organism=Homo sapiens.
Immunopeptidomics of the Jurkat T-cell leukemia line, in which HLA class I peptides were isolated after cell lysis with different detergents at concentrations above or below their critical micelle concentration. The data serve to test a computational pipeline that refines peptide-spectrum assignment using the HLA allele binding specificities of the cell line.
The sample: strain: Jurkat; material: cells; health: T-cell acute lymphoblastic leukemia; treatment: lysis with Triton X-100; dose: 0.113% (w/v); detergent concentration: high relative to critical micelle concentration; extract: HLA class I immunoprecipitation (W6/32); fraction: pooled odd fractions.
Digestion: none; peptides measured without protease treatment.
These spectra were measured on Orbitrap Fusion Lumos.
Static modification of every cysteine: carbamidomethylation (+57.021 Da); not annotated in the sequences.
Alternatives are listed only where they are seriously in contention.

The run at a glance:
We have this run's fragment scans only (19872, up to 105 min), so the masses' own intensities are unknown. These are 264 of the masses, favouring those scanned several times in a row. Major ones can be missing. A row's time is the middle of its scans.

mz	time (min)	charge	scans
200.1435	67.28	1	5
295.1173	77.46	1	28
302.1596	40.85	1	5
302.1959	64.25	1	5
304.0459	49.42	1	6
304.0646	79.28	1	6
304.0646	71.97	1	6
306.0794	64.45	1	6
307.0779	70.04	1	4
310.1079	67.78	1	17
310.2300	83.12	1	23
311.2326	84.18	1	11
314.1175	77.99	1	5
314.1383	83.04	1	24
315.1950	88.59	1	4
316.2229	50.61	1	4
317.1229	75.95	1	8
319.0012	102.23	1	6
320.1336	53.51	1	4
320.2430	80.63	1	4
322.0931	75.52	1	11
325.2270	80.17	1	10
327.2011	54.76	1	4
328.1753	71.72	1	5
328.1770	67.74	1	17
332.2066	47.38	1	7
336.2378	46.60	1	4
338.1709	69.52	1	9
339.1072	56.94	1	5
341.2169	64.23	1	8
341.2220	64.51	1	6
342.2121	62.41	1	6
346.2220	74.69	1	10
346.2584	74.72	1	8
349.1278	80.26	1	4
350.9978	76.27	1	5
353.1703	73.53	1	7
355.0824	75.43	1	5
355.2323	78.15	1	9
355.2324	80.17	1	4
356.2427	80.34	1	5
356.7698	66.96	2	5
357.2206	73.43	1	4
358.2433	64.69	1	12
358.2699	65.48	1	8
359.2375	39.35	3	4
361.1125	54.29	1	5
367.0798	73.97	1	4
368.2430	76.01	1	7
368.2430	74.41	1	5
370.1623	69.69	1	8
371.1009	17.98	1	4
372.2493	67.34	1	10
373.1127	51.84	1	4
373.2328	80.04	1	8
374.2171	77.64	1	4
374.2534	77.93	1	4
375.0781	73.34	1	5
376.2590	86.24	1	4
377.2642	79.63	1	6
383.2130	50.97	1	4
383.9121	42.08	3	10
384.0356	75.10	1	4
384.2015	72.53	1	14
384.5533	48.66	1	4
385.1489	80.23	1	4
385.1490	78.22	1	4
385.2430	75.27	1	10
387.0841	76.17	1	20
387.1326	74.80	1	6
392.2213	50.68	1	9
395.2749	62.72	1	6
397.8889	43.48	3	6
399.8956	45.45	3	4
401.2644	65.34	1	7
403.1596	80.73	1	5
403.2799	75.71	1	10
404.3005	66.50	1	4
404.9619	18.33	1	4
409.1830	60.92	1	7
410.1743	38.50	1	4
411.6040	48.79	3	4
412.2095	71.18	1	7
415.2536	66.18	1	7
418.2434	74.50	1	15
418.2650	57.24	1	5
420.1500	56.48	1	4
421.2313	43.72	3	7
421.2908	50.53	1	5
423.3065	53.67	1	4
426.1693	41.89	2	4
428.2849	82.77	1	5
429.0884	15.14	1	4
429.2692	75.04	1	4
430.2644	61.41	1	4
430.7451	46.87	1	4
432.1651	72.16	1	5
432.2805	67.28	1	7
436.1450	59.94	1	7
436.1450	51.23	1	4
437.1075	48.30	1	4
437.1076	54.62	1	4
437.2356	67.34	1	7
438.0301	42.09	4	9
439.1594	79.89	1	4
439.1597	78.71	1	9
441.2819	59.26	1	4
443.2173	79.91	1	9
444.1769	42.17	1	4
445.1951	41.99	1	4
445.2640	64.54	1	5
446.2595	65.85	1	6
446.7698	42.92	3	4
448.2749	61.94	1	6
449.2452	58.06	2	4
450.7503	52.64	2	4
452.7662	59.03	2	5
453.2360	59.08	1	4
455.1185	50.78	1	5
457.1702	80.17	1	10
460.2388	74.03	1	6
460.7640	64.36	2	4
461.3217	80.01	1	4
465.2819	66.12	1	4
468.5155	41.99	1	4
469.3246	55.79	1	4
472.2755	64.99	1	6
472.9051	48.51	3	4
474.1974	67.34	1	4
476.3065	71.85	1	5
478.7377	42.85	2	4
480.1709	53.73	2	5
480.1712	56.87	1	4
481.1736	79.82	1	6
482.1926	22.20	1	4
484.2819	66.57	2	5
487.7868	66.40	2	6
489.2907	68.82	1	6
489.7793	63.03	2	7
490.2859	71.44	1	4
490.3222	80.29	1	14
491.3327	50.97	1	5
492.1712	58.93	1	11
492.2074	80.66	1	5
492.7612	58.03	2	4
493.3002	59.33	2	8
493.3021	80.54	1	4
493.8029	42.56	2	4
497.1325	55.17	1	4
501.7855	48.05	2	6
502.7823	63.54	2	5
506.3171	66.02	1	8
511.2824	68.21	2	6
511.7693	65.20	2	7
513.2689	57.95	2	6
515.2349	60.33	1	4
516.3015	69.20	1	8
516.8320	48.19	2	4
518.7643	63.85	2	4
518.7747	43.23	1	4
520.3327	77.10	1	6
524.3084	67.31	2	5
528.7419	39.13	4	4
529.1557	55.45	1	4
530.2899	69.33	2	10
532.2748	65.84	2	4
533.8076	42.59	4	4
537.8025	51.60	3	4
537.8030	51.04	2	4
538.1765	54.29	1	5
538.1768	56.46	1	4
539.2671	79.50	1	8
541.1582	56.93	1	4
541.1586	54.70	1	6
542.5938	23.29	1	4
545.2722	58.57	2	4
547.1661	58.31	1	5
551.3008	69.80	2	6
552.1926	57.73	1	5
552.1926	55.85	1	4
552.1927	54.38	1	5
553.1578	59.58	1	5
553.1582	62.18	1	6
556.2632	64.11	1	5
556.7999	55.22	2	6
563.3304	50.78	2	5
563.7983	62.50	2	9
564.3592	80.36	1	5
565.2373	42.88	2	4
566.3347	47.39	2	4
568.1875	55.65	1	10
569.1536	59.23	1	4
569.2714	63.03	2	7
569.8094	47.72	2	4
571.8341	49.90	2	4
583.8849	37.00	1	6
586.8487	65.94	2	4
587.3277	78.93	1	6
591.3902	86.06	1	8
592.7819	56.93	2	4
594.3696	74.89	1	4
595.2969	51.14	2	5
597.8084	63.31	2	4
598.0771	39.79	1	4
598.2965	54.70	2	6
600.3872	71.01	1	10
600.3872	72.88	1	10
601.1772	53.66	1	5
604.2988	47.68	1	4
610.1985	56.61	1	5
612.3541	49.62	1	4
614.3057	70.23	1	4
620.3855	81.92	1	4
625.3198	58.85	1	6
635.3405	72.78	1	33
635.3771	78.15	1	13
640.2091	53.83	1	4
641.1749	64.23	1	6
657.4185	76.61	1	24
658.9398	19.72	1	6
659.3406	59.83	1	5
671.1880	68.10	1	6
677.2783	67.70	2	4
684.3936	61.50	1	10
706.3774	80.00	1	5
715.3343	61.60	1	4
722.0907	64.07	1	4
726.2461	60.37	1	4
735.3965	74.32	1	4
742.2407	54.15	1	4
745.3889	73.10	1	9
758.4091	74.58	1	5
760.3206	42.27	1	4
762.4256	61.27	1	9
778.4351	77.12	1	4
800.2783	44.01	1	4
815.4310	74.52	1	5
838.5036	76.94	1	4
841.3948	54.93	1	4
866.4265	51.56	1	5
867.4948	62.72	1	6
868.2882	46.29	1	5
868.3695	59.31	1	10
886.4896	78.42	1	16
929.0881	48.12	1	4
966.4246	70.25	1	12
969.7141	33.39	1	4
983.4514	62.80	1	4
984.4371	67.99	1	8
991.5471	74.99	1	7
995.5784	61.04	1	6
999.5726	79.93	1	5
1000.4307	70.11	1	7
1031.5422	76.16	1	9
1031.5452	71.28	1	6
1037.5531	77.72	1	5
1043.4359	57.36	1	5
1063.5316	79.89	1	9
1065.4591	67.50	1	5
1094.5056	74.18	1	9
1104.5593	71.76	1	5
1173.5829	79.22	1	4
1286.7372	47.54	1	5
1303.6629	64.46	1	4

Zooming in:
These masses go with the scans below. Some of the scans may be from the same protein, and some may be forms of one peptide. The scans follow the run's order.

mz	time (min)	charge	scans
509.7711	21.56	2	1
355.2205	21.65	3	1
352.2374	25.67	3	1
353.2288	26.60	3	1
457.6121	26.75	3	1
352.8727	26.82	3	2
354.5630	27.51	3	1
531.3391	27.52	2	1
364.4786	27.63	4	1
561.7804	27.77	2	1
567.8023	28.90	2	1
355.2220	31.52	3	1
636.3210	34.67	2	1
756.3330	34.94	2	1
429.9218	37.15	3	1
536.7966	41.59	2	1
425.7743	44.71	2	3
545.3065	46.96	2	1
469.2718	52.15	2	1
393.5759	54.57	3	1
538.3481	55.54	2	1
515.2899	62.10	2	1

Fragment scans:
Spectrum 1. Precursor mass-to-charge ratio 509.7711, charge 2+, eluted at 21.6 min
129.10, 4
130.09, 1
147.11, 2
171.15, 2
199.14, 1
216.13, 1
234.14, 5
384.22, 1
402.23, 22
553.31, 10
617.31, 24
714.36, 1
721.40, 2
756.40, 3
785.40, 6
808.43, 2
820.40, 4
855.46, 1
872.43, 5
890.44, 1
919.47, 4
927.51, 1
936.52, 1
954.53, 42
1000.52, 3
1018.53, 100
Suggested sequence: VVM(ox)RDPASK
ID confidence: 99%
Source protein: Heterogeneous nuclear ribonucleoproteins A2/B1 (HNRNPA2B1, P22626)
What each peak is: 129.10 y1-H2O, 130.09 y1-NH3, 147.11 y1, 171.15 a2, 199.14 b2, 216.13 y2-H2O, 234.14 y2, 384.22 y4-H2O, 402.23 y4, 553.31 b5-CH4SO, 617.31 b5, 714.36 b6, 721.40 b7-CH4SO, 756.40 y7-CH4SO, 785.40 b7, 808.43 b8-CH4SO, 820.40 y7, 855.46 y8-CH4SO, 872.43 b8, 919.47 y8, 1018.53 prec

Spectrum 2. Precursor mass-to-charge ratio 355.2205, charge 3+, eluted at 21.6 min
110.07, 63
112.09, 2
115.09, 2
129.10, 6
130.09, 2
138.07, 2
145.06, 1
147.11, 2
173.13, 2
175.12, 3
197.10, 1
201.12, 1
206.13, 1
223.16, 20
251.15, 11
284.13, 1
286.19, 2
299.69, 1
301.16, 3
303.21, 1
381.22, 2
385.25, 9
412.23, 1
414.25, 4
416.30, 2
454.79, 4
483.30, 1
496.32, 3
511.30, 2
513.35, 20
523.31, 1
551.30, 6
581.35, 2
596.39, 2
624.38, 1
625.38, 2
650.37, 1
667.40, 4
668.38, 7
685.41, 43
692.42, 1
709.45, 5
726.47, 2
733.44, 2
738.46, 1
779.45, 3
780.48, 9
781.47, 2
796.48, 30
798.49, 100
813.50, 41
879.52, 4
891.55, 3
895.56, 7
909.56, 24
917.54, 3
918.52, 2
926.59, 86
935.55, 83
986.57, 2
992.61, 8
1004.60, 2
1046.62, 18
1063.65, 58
Suggested sequence: HLSGRPIRK
ID confidence: 99%
Source protein: GRB10-interacting GYF protein 1 (GIGYF1, O75420)
What each peak is: 110.07 imm(H), 112.09 imm(R-NH3), 129.10 y1-H2O, 130.09 y1-NH3, 145.06 int(SG), 147.11 y1, 173.13 int(LS-CO), 201.12 int(LS), 223.16 a2, 251.15 b2, 286.19 y2-NH3, 301.16 int(SGR), 303.21 y2, 381.22 b7^2, 414.25 int(LSGR), 416.30 y3, 454.79 y8-H2O^2, 496.32 y4-NH3, 513.35 y4, 523.31 a5, 551.30 b5, 709.45 y6-NH3, 726.47 y6, 796.48 y7-NH3, 813.50 y7, 909.56 y8-NH3, 917.54 b8, 926.59 y8, 1063.65 prec

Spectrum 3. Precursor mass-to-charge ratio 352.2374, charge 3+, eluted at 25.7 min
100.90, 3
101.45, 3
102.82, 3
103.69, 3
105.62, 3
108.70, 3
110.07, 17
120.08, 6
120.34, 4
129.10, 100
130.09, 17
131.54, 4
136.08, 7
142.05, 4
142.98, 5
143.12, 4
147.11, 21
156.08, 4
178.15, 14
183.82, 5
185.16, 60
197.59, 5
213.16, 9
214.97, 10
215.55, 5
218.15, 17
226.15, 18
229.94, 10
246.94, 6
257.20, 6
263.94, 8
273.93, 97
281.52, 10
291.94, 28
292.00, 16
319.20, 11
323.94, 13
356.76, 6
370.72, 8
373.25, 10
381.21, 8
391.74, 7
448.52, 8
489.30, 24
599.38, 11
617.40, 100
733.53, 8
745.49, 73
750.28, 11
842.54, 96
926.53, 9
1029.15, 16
Suggested sequence: VLPKKGLTAK
ID confidence: 99%
Source protein: Protein LTV1 homolog (LTV1, Q96GA3)
What each peak is: 129.10 y1-H2O, 130.09 y1-NH3, 147.11 y1, 185.16 a2, 213.16 b2, 218.15 y2, 226.15 int(PK), 257.20 int(KK), 281.52 y8^3, 319.20 y3, 373.25 y7^2, 489.30 y5, 599.38 y6-H2O, 617.40 y6, 745.49 y7, 842.54 y8

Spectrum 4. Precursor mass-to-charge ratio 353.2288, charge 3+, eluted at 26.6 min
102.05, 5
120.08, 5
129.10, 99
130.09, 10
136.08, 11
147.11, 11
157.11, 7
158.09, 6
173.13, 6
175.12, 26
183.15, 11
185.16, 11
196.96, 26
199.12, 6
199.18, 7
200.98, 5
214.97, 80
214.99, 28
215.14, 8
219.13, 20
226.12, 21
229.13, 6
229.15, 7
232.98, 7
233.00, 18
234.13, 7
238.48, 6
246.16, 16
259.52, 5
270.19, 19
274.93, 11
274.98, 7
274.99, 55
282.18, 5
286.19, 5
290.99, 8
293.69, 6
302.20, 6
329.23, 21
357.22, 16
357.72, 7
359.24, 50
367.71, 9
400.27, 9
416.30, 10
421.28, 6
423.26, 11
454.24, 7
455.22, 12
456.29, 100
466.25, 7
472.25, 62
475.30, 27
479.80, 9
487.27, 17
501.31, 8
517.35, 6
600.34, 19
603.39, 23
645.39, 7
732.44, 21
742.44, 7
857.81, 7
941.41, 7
Suggested sequence: VLLEKATRK
ID confidence: 99%
Source protein: Calcyclin-binding protein (CACYBP, Q9HB71)
What each peak is: 102.05 imm(E), 129.10 y1-H2O, 130.09 y1-NH3, 147.11 y1, 185.16 a2, 286.19 y2-NH3, 293.69 y5-NH3^2, 302.20 y5^2, 357.72 y6-H2O^2, 423.26 y7^2, 475.30 y4, 479.80 y8^2, 603.39 y5, 732.44 y6

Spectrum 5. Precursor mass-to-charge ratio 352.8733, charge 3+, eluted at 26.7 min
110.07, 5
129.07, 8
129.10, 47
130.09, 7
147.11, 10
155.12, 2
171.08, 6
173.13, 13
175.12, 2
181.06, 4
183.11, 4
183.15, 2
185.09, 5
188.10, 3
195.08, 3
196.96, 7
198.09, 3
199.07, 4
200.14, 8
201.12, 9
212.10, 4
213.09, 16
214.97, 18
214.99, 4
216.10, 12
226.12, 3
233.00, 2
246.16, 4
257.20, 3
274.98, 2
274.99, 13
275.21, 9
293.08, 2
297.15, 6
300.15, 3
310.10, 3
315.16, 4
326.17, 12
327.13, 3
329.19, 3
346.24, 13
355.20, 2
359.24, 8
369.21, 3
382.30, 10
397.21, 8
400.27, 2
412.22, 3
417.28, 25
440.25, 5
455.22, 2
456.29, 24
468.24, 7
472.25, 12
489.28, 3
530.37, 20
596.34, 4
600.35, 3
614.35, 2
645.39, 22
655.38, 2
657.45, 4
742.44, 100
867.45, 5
Suggested sequence: VTNPDIAAKK
ID confidence: 99%
Source protein: Small subunit processome component 20 homolog (UTP20, O75691)
What each peak is: 129.10 y1-H2O, 130.09 y1-NH3, 147.11 y1, 173.13 a2, 183.11 b2-H2O, 185.09 int(PD-CO), 188.10 int(TN-CO), 198.09 int(TN-H2O), 200.14 int(AK), 201.12 b2, 212.10 int(NP), 213.09 int(PD), 216.10 int(TN), 257.20 y2-H2O, 275.21 y2, 297.15 b3-H2O, 300.15 int(DIA), 315.16 b3, 326.17 int(PDI), 327.13 int(NPD), 346.24 y3, 397.21 int(PDIA), 412.22 b4, 417.28 y4, 468.24 int(PDIAA), 530.37 y5, 596.34 int(PDIAAK), 645.39 y6, 742.44 y7

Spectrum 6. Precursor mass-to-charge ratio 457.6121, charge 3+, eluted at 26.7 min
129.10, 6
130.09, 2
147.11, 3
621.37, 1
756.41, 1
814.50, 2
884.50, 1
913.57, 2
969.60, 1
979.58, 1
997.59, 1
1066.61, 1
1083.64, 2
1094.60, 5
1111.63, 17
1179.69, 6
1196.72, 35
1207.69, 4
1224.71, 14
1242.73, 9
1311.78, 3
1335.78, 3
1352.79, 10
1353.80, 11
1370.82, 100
Suggested sequence: RISNREKLNLK
ID confidence: 99%
Source protein: Abnormal spindle-like microcephaly-associated protein (ASPM, Q8IZT6)
What each peak is: 129.10 y1-H2O, 130.09 y1-NH3, 147.11 y1, 756.41 b6, 884.50 b7, 969.60 a8, 979.58 b8-H2O, 997.59 b8, 1083.64 a9, 1094.60 b9-NH3, 1111.63 b9, 1196.72 a10, 1207.69 b10-NH3, 1224.71 b10, 1370.82 prec

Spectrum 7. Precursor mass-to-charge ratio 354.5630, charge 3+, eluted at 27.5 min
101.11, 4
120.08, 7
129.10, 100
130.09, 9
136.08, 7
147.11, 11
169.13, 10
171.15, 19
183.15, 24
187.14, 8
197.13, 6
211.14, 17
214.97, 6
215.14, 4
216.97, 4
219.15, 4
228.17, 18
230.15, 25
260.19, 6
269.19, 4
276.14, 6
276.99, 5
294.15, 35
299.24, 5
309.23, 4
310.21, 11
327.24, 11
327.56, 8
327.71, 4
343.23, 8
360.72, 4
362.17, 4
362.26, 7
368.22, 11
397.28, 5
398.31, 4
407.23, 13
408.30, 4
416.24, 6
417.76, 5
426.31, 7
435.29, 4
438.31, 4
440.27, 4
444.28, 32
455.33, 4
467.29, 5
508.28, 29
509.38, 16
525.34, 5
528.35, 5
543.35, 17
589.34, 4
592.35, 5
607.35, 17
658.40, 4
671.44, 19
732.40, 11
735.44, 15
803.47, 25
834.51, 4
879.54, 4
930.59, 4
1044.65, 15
Suggested sequence: KVVKVTIM(ox)K
ID confidence: 99%
Source protein: Zinc finger CCHC-type and RNA-binding motif-containing protein 1 (ZCRB1, Q8TBF4)
What each peak is: 101.11 a1, 129.10 y1-H2O, 130.09 y1-NH3, 147.11 y1, 211.14 b2-NH3, 228.17 b2, 230.15 y2-CH4SO, 269.19 b5-NH3^2, 276.14 y2-H2O, 294.15 y2, 299.24 a3, 309.23 b3-H2O, 310.21 b3-NH3, 327.24 b3, 343.23 y3-CH4SO, 362.17 int(TIM(ox)), 368.22 y6^2, 407.23 y3, 417.76 y7^2, 426.31 int(VVKV), 435.29 y8-CH4SO^2, 438.31 b4-NH3, 444.28 y4-CH4SO, 455.33 b4, 467.29 y8^2, 508.28 y4, 543.35 y5-CH4SO, 589.34 y5-H2O, 607.35 y5, 671.44 y6-CH4SO, 735.44 y6, 834.51 y7

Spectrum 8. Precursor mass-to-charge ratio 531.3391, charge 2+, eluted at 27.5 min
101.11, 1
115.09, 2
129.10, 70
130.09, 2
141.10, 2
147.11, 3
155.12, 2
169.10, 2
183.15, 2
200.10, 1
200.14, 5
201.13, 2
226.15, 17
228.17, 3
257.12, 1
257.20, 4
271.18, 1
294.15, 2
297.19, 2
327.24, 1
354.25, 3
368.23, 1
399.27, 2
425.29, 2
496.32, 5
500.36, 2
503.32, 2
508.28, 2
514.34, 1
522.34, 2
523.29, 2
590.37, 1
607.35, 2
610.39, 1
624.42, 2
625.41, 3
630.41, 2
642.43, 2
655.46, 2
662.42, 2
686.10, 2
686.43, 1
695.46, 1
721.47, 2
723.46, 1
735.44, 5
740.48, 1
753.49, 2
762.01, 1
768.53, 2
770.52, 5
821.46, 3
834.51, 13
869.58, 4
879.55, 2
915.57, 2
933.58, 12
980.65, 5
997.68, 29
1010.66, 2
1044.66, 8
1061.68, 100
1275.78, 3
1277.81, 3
Same neutral mass as scan 7, in a different charge state and at about the same time. Shared peaks include scan 7's b3, y1, y2, y4, y5, y6, y6^2 and y7.
Suggested sequence: KVVKVTIM(ox)K
ID confidence: 99%
Source protein: Zinc finger CCHC-type and RNA-binding motif-containing protein 1 (ZCRB1, Q8TBF4)
What each peak is: 101.11 a1, 129.10 y1-H2O, 130.09 y1-NH3, 147.11 y1, 228.17 b2, 294.15 y2, 327.24 b3, 368.23 y6^2, 508.28 y4, 522.34 prec-H2O^2, 607.35 y5, 735.44 y6, 768.53 b7, 770.52 y7-CH4SO, 834.51 y7, 869.58 y8-CH4SO, 915.57 b8, 933.58 y8, 1061.68 prec

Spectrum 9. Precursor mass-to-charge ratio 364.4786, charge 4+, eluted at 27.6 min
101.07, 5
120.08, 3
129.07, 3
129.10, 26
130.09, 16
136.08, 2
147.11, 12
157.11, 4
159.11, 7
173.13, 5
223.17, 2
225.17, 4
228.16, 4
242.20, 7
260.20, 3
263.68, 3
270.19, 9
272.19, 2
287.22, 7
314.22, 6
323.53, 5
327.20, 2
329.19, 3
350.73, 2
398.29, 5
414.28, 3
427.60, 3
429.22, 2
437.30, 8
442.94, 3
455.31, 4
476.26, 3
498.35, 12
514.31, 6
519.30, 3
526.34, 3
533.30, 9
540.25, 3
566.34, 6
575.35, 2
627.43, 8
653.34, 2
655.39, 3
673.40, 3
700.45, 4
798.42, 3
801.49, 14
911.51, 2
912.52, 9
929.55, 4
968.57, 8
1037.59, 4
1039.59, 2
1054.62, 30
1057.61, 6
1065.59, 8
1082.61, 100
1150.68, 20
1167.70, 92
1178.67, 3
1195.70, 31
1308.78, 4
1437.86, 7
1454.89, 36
Suggested sequence: RLKGAQTGRNLLK
ID confidence: 99%
Source protein: V-type proton ATPase subunit D (ATP6V1D, Q9Y5K8)
What each peak is: 101.07 imm(Q), 129.07 int(GA), 129.10 y1-H2O, 130.09 y1-NH3, 147.11 y1, 228.16 b4^2, 242.20 a2, 260.20 y2, 263.68 b5^2, 270.19 b2, 323.53 b9^3, 350.73 y6^2, 398.29 b3, 429.22 int(TGRN), 437.30 b4-H2O, 455.31 b4, 498.35 a5, 526.34 b5, 533.30 b10-NH3^2, 700.45 y6, 801.49 y7, 929.55 y8, 968.57 b9, 1039.59 y10-H2O, 1054.62 a10, 1057.61 y10, 1065.59 b10-NH3, 1082.61 b10, 1167.70 y11-H2O, 1178.67 b11-NH3, 1195.70 b11, 1308.78 b12, 1454.89 prec

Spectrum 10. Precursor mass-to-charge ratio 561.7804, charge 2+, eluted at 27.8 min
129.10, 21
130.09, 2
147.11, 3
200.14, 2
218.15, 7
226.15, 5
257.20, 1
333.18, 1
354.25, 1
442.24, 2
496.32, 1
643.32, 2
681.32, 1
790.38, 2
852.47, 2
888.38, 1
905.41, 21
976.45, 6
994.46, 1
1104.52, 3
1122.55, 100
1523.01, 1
Suggested sequence: RVADNSFDAK
ID confidence: 99%
Source protein: Nucleolar and coiled-body phosphoprotein 1 (NOLC1, Q14978)
What each peak is: 129.10 y1-H2O, 130.09 y1-NH3, 147.11 y1, 200.14 y2-H2O, 218.15 y2, 333.18 y3, 442.24 b4, 643.32 b6, 681.32 y6, 790.38 b7, 888.38 b8-NH3, 905.41 b8, 976.45 b9, 1122.55 prec

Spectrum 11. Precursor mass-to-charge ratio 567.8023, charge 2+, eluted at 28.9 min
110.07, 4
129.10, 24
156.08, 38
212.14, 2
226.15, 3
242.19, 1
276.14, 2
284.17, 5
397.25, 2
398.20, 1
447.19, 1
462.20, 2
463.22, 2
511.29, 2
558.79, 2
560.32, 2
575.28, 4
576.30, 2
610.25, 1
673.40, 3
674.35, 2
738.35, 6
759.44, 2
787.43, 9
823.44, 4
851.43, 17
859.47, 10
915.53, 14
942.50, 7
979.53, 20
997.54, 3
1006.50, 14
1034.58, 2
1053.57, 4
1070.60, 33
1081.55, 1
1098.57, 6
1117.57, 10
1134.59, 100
Suggested sequence: KM(ox)ADIYLKH
ID confidence: 99%
Source protein: Tetratricopeptide repeat protein 21B (TTC21B, Q7Z4L5)
What each peak is: 110.07 imm(H), 156.08 y1, 212.14 b2-CH4SO, 276.14 b2, 284.17 y2, 397.25 y3, 398.20 b4-CH4SO, 447.19 int(M(ox)ADI), 462.20 b4, 463.22 int(ADIY), 511.29 b5-CH4SO, 558.79 prec-H2O^2, 560.32 y4, 575.28 b5, 673.40 y5, 674.35 b6-CH4SO, 738.35 b6, 787.43 b7-CH4SO, 823.44 a7, 851.43 b7, 859.47 y7, 915.53 b8-CH4SO, 942.50 y8-CH4SO, 979.53 b8, 1006.50 y8, 1134.59 prec

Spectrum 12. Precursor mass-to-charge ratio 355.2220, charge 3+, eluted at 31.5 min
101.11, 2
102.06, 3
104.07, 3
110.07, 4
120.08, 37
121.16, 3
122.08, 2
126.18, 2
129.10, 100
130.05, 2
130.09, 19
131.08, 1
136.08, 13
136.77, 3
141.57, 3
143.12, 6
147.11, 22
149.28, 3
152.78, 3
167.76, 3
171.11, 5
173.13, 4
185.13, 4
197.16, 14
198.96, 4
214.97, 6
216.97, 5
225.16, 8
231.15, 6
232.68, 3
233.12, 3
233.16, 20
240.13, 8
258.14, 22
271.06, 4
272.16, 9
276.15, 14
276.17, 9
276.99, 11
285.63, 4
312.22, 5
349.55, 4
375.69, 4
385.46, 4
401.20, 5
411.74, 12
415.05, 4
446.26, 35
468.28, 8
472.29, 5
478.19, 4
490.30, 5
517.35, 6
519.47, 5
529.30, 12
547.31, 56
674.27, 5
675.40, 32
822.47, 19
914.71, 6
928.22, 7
Suggested sequence: KLFKLASEK
ID confidence: 99%
Source protein: Carnitine O-palmitoyltransferase 1, liver isoform (CPT1A, P50416)
What each peak is: 101.11 a1, 102.06 imm(E), 120.08 imm(F), 129.10 y1-H2O, 130.09 y1-NH3, 147.11 y1, 185.13 int(LA), 225.16 b2-NH3, 258.14 y2-H2O, 272.16 int(LAS), 276.15 y2, 276.17 int(FK), 349.55 prec-NH3^3, 401.20 int(LASE), 411.74 y7^2, 468.28 y8^2, 517.35 b4, 529.30 y5-H2O, 547.31 y5, 675.40 y6, 822.47 y7

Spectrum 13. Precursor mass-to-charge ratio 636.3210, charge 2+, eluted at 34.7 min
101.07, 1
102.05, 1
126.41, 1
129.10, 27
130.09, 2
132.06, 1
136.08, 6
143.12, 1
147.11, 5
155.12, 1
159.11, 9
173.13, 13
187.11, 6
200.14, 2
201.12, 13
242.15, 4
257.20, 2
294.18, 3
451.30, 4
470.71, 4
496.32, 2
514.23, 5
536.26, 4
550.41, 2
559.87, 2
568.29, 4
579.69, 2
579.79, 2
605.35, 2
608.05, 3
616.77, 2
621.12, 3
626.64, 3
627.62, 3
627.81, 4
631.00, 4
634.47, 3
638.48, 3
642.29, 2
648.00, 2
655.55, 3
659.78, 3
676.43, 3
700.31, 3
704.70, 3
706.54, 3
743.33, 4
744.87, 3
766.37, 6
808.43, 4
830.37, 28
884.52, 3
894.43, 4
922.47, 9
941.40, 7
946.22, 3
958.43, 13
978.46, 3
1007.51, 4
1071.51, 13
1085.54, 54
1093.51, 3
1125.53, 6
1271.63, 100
Suggested sequence: TVIQSTQGM(ox)YK
ID confidence: 99%
Source protein: Glucose 1,6-bisphosphate synthase (PGM2L1, Q6PCE3)
What each peak is: 101.07 imm(Q), 129.10 y1-H2O, 130.09 y1-NH3, 136.08 imm(Y), 147.11 y1, 173.13 a2, 201.12 b2, 470.71 y8-H2O^2, 514.23 y4, 536.26 y9^2, 627.81 prec-NH3^2, 642.29 y5, 743.33 y6, 766.37 y7-CH4SO, 830.37 y7, 894.43 y8-CH4SO, 941.40 y8-NH3, 958.43 y8, 1007.51 y9-CH4SO, 1071.51 y9, 1125.53 b10, 1271.63 prec

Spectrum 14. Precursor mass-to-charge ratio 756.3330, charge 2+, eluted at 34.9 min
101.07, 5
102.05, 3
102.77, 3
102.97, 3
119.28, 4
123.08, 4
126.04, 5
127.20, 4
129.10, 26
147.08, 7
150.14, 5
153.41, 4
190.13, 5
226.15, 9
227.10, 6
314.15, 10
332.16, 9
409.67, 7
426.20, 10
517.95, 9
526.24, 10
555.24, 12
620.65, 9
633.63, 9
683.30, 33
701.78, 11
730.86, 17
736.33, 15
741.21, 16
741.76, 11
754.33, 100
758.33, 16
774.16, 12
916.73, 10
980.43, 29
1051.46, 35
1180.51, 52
Suggested sequence: PPAENSSAPEAEQGGA
ID confidence: 90%
Source protein: Y-box-binding protein 1 (YBX1, P67809)
What each peak is: 101.07 imm(Q), 102.05 imm(E), 147.08 y2, 227.10 int(PE), 314.15 y4-H2O, 332.16 y4, 555.24 int(PEAEQ), 683.30 b7, 736.33 b8-H2O, 754.33 b8, 758.33 y8, 980.43 b10, 1051.46 b11, 1180.51 b12

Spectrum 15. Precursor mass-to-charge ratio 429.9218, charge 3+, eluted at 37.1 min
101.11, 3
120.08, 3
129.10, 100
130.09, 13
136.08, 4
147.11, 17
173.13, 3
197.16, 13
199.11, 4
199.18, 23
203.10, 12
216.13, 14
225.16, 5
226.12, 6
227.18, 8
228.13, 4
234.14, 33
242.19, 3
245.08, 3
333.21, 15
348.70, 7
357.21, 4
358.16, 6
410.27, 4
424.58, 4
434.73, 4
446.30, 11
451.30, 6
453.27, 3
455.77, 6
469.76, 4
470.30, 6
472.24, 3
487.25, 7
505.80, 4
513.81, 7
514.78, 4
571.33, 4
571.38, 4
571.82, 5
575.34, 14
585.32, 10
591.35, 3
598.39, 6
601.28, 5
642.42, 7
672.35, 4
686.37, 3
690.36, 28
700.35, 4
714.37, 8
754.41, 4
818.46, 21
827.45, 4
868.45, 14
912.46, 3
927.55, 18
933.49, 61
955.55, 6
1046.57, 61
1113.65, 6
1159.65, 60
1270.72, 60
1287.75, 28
Suggested sequence: KLLDKDELVSK
ID confidence: 99%
Source protein: tRNA (guanosine(18)-2'-O)-methyltransferase TARBP1 (TARBP1, Q13395)
What each peak is: 101.11 a1, 129.10 y1-H2O, 130.09 y1-NH3, 147.11 y1, 199.18 int(LL-CO), 216.13 y2-H2O, 225.16 b2-NH3, 227.18 int(LL), 234.14 y2, 242.19 b2, 245.08 int(DE), 333.21 y3, 348.70 b6-NH3^2, 357.21 b6^2, 358.16 int(DEL), 446.30 y4, 453.27 b4-NH3, 469.76 b8-NH3^2, 470.30 b4, 472.24 int(LDKD), 514.78 y9-H2O^2, 571.33 b10^2, 571.82 y10-NH3^2, 575.34 y5, 598.39 b5, 672.35 y6-H2O, 690.36 y6, 818.46 y7, 927.55 a8, 933.49 y8, 955.55 b8, 1046.57 y9, 1159.65 y10, 1287.75 prec

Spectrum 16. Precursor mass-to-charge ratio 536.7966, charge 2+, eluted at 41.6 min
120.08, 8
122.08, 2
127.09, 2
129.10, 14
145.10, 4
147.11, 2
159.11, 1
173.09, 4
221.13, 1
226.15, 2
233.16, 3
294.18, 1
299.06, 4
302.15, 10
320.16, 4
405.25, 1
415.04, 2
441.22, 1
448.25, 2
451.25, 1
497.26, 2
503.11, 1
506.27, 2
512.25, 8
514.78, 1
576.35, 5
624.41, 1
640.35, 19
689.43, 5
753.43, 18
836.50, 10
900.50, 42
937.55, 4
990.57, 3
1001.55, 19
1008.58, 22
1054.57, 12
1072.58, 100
Suggested sequence: ATFIKAM(ox)FK
ID confidence: 99%
Source protein: Abnormal spindle-like microcephaly-associated protein (ASPM, Q8IZT6)
What each peak is: 120.08 imm(F), 129.10 y1-H2O, 145.10 a2, 147.11 y1, 173.09 b2, 294.18 y2, 302.15 b3-H2O, 320.16 b3, 441.22 y3, 448.25 y4-CH4SO, 512.25 y4, 576.35 y5-CH4SO, 640.35 y5, 689.43 y6-CH4SO, 753.43 y6, 836.50 y7-CH4SO, 900.50 y7, 937.55 y8-CH4SO, 1001.55 y8, 1072.58 prec

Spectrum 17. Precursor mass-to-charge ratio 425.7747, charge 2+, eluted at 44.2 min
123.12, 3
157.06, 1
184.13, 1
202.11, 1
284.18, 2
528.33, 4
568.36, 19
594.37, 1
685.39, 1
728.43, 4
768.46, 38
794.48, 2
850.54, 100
Suggested sequence: no reliable match

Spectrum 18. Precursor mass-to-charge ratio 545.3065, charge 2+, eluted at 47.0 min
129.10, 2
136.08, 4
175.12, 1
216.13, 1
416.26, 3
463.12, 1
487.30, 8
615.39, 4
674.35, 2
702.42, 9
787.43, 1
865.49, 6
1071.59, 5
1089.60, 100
Suggested sequence: (pyro)-QLYSKAIQR
ID confidence: 99%
Source protein: F-box only protein 5 (FBXO5, Q9UKT4)
What each peak is: 136.08 imm(Y), 175.12 y1, 416.26 y3, 487.30 y4, 615.39 y5, 674.35 b6, 702.42 y6, 787.43 b7, 865.49 y7, 1089.60 prec

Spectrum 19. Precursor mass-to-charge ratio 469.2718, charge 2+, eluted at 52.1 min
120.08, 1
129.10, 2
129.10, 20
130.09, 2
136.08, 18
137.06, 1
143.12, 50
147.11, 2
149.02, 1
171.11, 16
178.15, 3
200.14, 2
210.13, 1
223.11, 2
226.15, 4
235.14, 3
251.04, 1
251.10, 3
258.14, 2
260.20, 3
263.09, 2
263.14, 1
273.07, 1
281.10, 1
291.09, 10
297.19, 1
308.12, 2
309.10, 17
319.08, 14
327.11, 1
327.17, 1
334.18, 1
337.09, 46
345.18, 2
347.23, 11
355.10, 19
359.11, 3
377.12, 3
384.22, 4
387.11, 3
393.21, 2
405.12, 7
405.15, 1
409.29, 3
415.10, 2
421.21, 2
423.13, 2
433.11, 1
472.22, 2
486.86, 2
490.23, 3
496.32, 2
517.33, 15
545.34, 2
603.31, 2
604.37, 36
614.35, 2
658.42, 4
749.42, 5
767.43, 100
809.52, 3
Suggested sequence: AVYSGISLK
ID confidence: 99%
Source protein: Unhealthy ribosome biogenesis protein 2 homolog (URB2, Q14146)
What each peak is: 129.10 y1-H2O, 130.09 y1-NH3, 136.08 imm(Y), 143.12 a2, 147.11 y1, 171.11 b2, 223.11 int(YS-CO), 235.14 int(VY-CO), 251.10 int(YS), 258.14 int(SGI), 260.20 y2, 263.14 int(VY), 308.12 int(YSG), 334.18 b3, 345.18 int(SGIS), 347.23 y3, 384.22 y7^2, 393.21 a4, 421.21 b4, 517.33 y5, 604.37 y6, 749.42 y7-H2O, 767.43 y7

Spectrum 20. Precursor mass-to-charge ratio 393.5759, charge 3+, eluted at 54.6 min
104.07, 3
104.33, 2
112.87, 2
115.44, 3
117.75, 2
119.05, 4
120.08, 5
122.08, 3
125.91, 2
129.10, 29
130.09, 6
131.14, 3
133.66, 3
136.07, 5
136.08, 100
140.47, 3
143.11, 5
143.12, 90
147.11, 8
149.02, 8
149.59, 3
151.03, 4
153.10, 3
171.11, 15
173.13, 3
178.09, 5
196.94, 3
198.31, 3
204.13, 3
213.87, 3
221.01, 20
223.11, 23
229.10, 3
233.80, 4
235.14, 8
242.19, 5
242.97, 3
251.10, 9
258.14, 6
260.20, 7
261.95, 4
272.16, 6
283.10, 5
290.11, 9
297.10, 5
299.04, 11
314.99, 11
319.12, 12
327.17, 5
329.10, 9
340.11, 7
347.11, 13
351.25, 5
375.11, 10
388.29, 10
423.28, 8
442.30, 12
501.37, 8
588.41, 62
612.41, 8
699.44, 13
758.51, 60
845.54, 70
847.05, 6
Against scan 19, this peptide measures about 241.18 Da heavier. The peaks in common include that scan's b2, y1 and y2. Moved by the same mass: that scan's y3 to 588.41 (y5 here), y5 to 758.51 (y7 here), y6 to 845.54 (y8 here).
Suggested sequence: AVYSGISLKLK
ID confidence: 99%
Source protein: Unhealthy ribosome biogenesis protein 2 homolog (URB2, Q14146)
What each peak is: 129.10 y1-H2O, 130.09 y1-NH3, 136.08 imm(Y), 143.12 a2, 147.11 y1, 153.10 b2-H2O, 171.11 b2, 223.11 int(YS-CO), 242.19 y2-H2O, 251.10 int(YS), 258.14 int(SGI), 260.20 y2, 351.25 y6^2, 388.29 y3, 423.28 y8^2, 442.30 int(ISLK), 501.37 y4, 588.41 y5, 758.51 y7, 845.54 y8

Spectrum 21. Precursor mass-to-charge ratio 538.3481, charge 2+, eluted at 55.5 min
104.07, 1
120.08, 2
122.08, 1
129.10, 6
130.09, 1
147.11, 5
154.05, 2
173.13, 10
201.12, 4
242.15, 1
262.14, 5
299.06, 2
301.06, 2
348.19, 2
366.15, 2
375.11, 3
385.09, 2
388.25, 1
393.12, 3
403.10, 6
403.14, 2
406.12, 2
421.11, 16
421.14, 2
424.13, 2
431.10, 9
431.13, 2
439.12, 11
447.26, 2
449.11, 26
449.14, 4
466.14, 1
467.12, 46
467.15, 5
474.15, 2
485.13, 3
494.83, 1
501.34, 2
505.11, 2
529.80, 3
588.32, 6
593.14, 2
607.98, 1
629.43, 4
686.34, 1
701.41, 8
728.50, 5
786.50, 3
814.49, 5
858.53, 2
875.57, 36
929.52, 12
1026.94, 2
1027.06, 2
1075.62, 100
Suggested sequence: SIFVKILQK
ID confidence: 99%
Source protein: Nuclear pore complex protein Nup133 (NUP133, Q8WUM0)
What each peak is: 120.08 imm(F), 129.10 y1-H2O, 130.09 y1-NH3, 147.11 y1, 173.13 a2, 201.12 b2, 348.19 b3, 388.25 y3, 447.26 b4, 494.83 y8^2, 501.34 y4, 629.43 y5, 728.50 y6, 858.53 y7-NH3, 875.57 y7

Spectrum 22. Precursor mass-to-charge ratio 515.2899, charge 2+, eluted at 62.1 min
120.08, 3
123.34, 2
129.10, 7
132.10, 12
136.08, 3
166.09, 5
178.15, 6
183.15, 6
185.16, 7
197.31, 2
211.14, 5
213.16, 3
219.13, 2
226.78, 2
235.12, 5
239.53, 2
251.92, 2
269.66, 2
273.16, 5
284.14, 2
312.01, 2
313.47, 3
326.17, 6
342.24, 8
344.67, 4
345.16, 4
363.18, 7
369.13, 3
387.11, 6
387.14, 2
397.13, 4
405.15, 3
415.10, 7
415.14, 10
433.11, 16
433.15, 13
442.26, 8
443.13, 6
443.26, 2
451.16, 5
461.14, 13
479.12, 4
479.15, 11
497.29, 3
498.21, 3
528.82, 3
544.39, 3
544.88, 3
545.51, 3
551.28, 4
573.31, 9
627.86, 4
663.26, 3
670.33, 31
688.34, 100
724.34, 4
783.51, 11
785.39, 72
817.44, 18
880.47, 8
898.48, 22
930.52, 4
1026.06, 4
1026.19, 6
Suggested sequence: HPQPIDPLL
ID confidence: 90%
Source protein: Cullin-associated NEDD8-dissociated protein 1 (CAND1, Q86VP6)
What each peak is: 132.10 y1, 183.15 int(PI-CO), 211.14 int(PI), 235.12 b2, 326.17 int(PID), 342.24 y3, 344.67 b6^2, 345.16 b3-H2O, 363.18 b3, 551.28 int(PQPID), 573.31 b5, 670.33 b6-H2O, 688.34 b6, 785.39 b7, 880.47 b8-H2O, 898.48 b8

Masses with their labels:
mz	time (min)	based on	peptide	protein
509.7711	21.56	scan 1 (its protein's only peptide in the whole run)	VVM(ox)RDPASK	HNRNPA2B1 (rests on one peptide)
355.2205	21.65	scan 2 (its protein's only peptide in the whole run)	HLSGRPIRK	GIGYF1 (rests on one peptide)
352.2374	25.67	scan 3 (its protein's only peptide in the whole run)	VLPKKGLTAK	LTV1 (rests on one peptide)
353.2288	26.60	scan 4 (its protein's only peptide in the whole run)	VLLEKATRK	CACYBP (rests on one peptide)
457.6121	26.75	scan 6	RISNREKLNLK	ASPM
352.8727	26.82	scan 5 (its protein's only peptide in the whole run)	VTNPDIAAKK	UTP20 (rests on one peptide)
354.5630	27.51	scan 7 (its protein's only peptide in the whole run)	KVVKVTIM(ox)K	ZCRB1 (rests on one peptide)
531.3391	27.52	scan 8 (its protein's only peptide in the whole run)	KVVKVTIM(ox)K	ZCRB1 (rests on one peptide)
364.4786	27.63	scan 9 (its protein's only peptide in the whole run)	RLKGAQTGRNLLK	ATP6V1D (rests on one peptide)
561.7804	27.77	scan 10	RVADNSFDAK	NOLC1
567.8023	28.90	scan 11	KM(ox)ADIYLKH	TTC21B
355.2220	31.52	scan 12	KLFKLASEK	CPT1A
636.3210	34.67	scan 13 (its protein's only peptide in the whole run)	TVIQSTQGM(ox)YK	PGM2L1 (rests on one peptide)
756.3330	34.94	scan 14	PPAENSSAPEAEQGGA	YBX1
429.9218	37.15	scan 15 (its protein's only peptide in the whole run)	KLLDKDELVSK	TARBP1 (rests on one peptide)
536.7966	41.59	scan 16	ATFIKAM(ox)FK	ASPM
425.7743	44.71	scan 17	unlabelled	-
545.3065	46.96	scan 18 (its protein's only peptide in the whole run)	(pyro)-QLYSKAIQR	FBXO5 (rests on one peptide)
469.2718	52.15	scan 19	AVYSGISLK	URB2
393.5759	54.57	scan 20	AVYSGISLKLK	URB2
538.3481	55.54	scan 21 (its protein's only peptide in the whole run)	SIFVKILQK	NUP133 (rests on one peptide)
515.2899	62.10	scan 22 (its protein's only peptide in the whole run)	HPQPIDPLL	CAND1 (rests on one peptide)

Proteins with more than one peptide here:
- Scans 6 and 16: 2 peptides of Abnormal spindle-like microcephaly-associated protein (ASPM, Q8IZT6). These scans cover residues 627-637 and 2120-2128 of its 3477 residues.
- Scans 19 and 20: 2 peptides of Unhealthy ribosome biogenesis protein 2 homolog (URB2, Q14146). These scans cover residues 3-13 of its 1524 residues.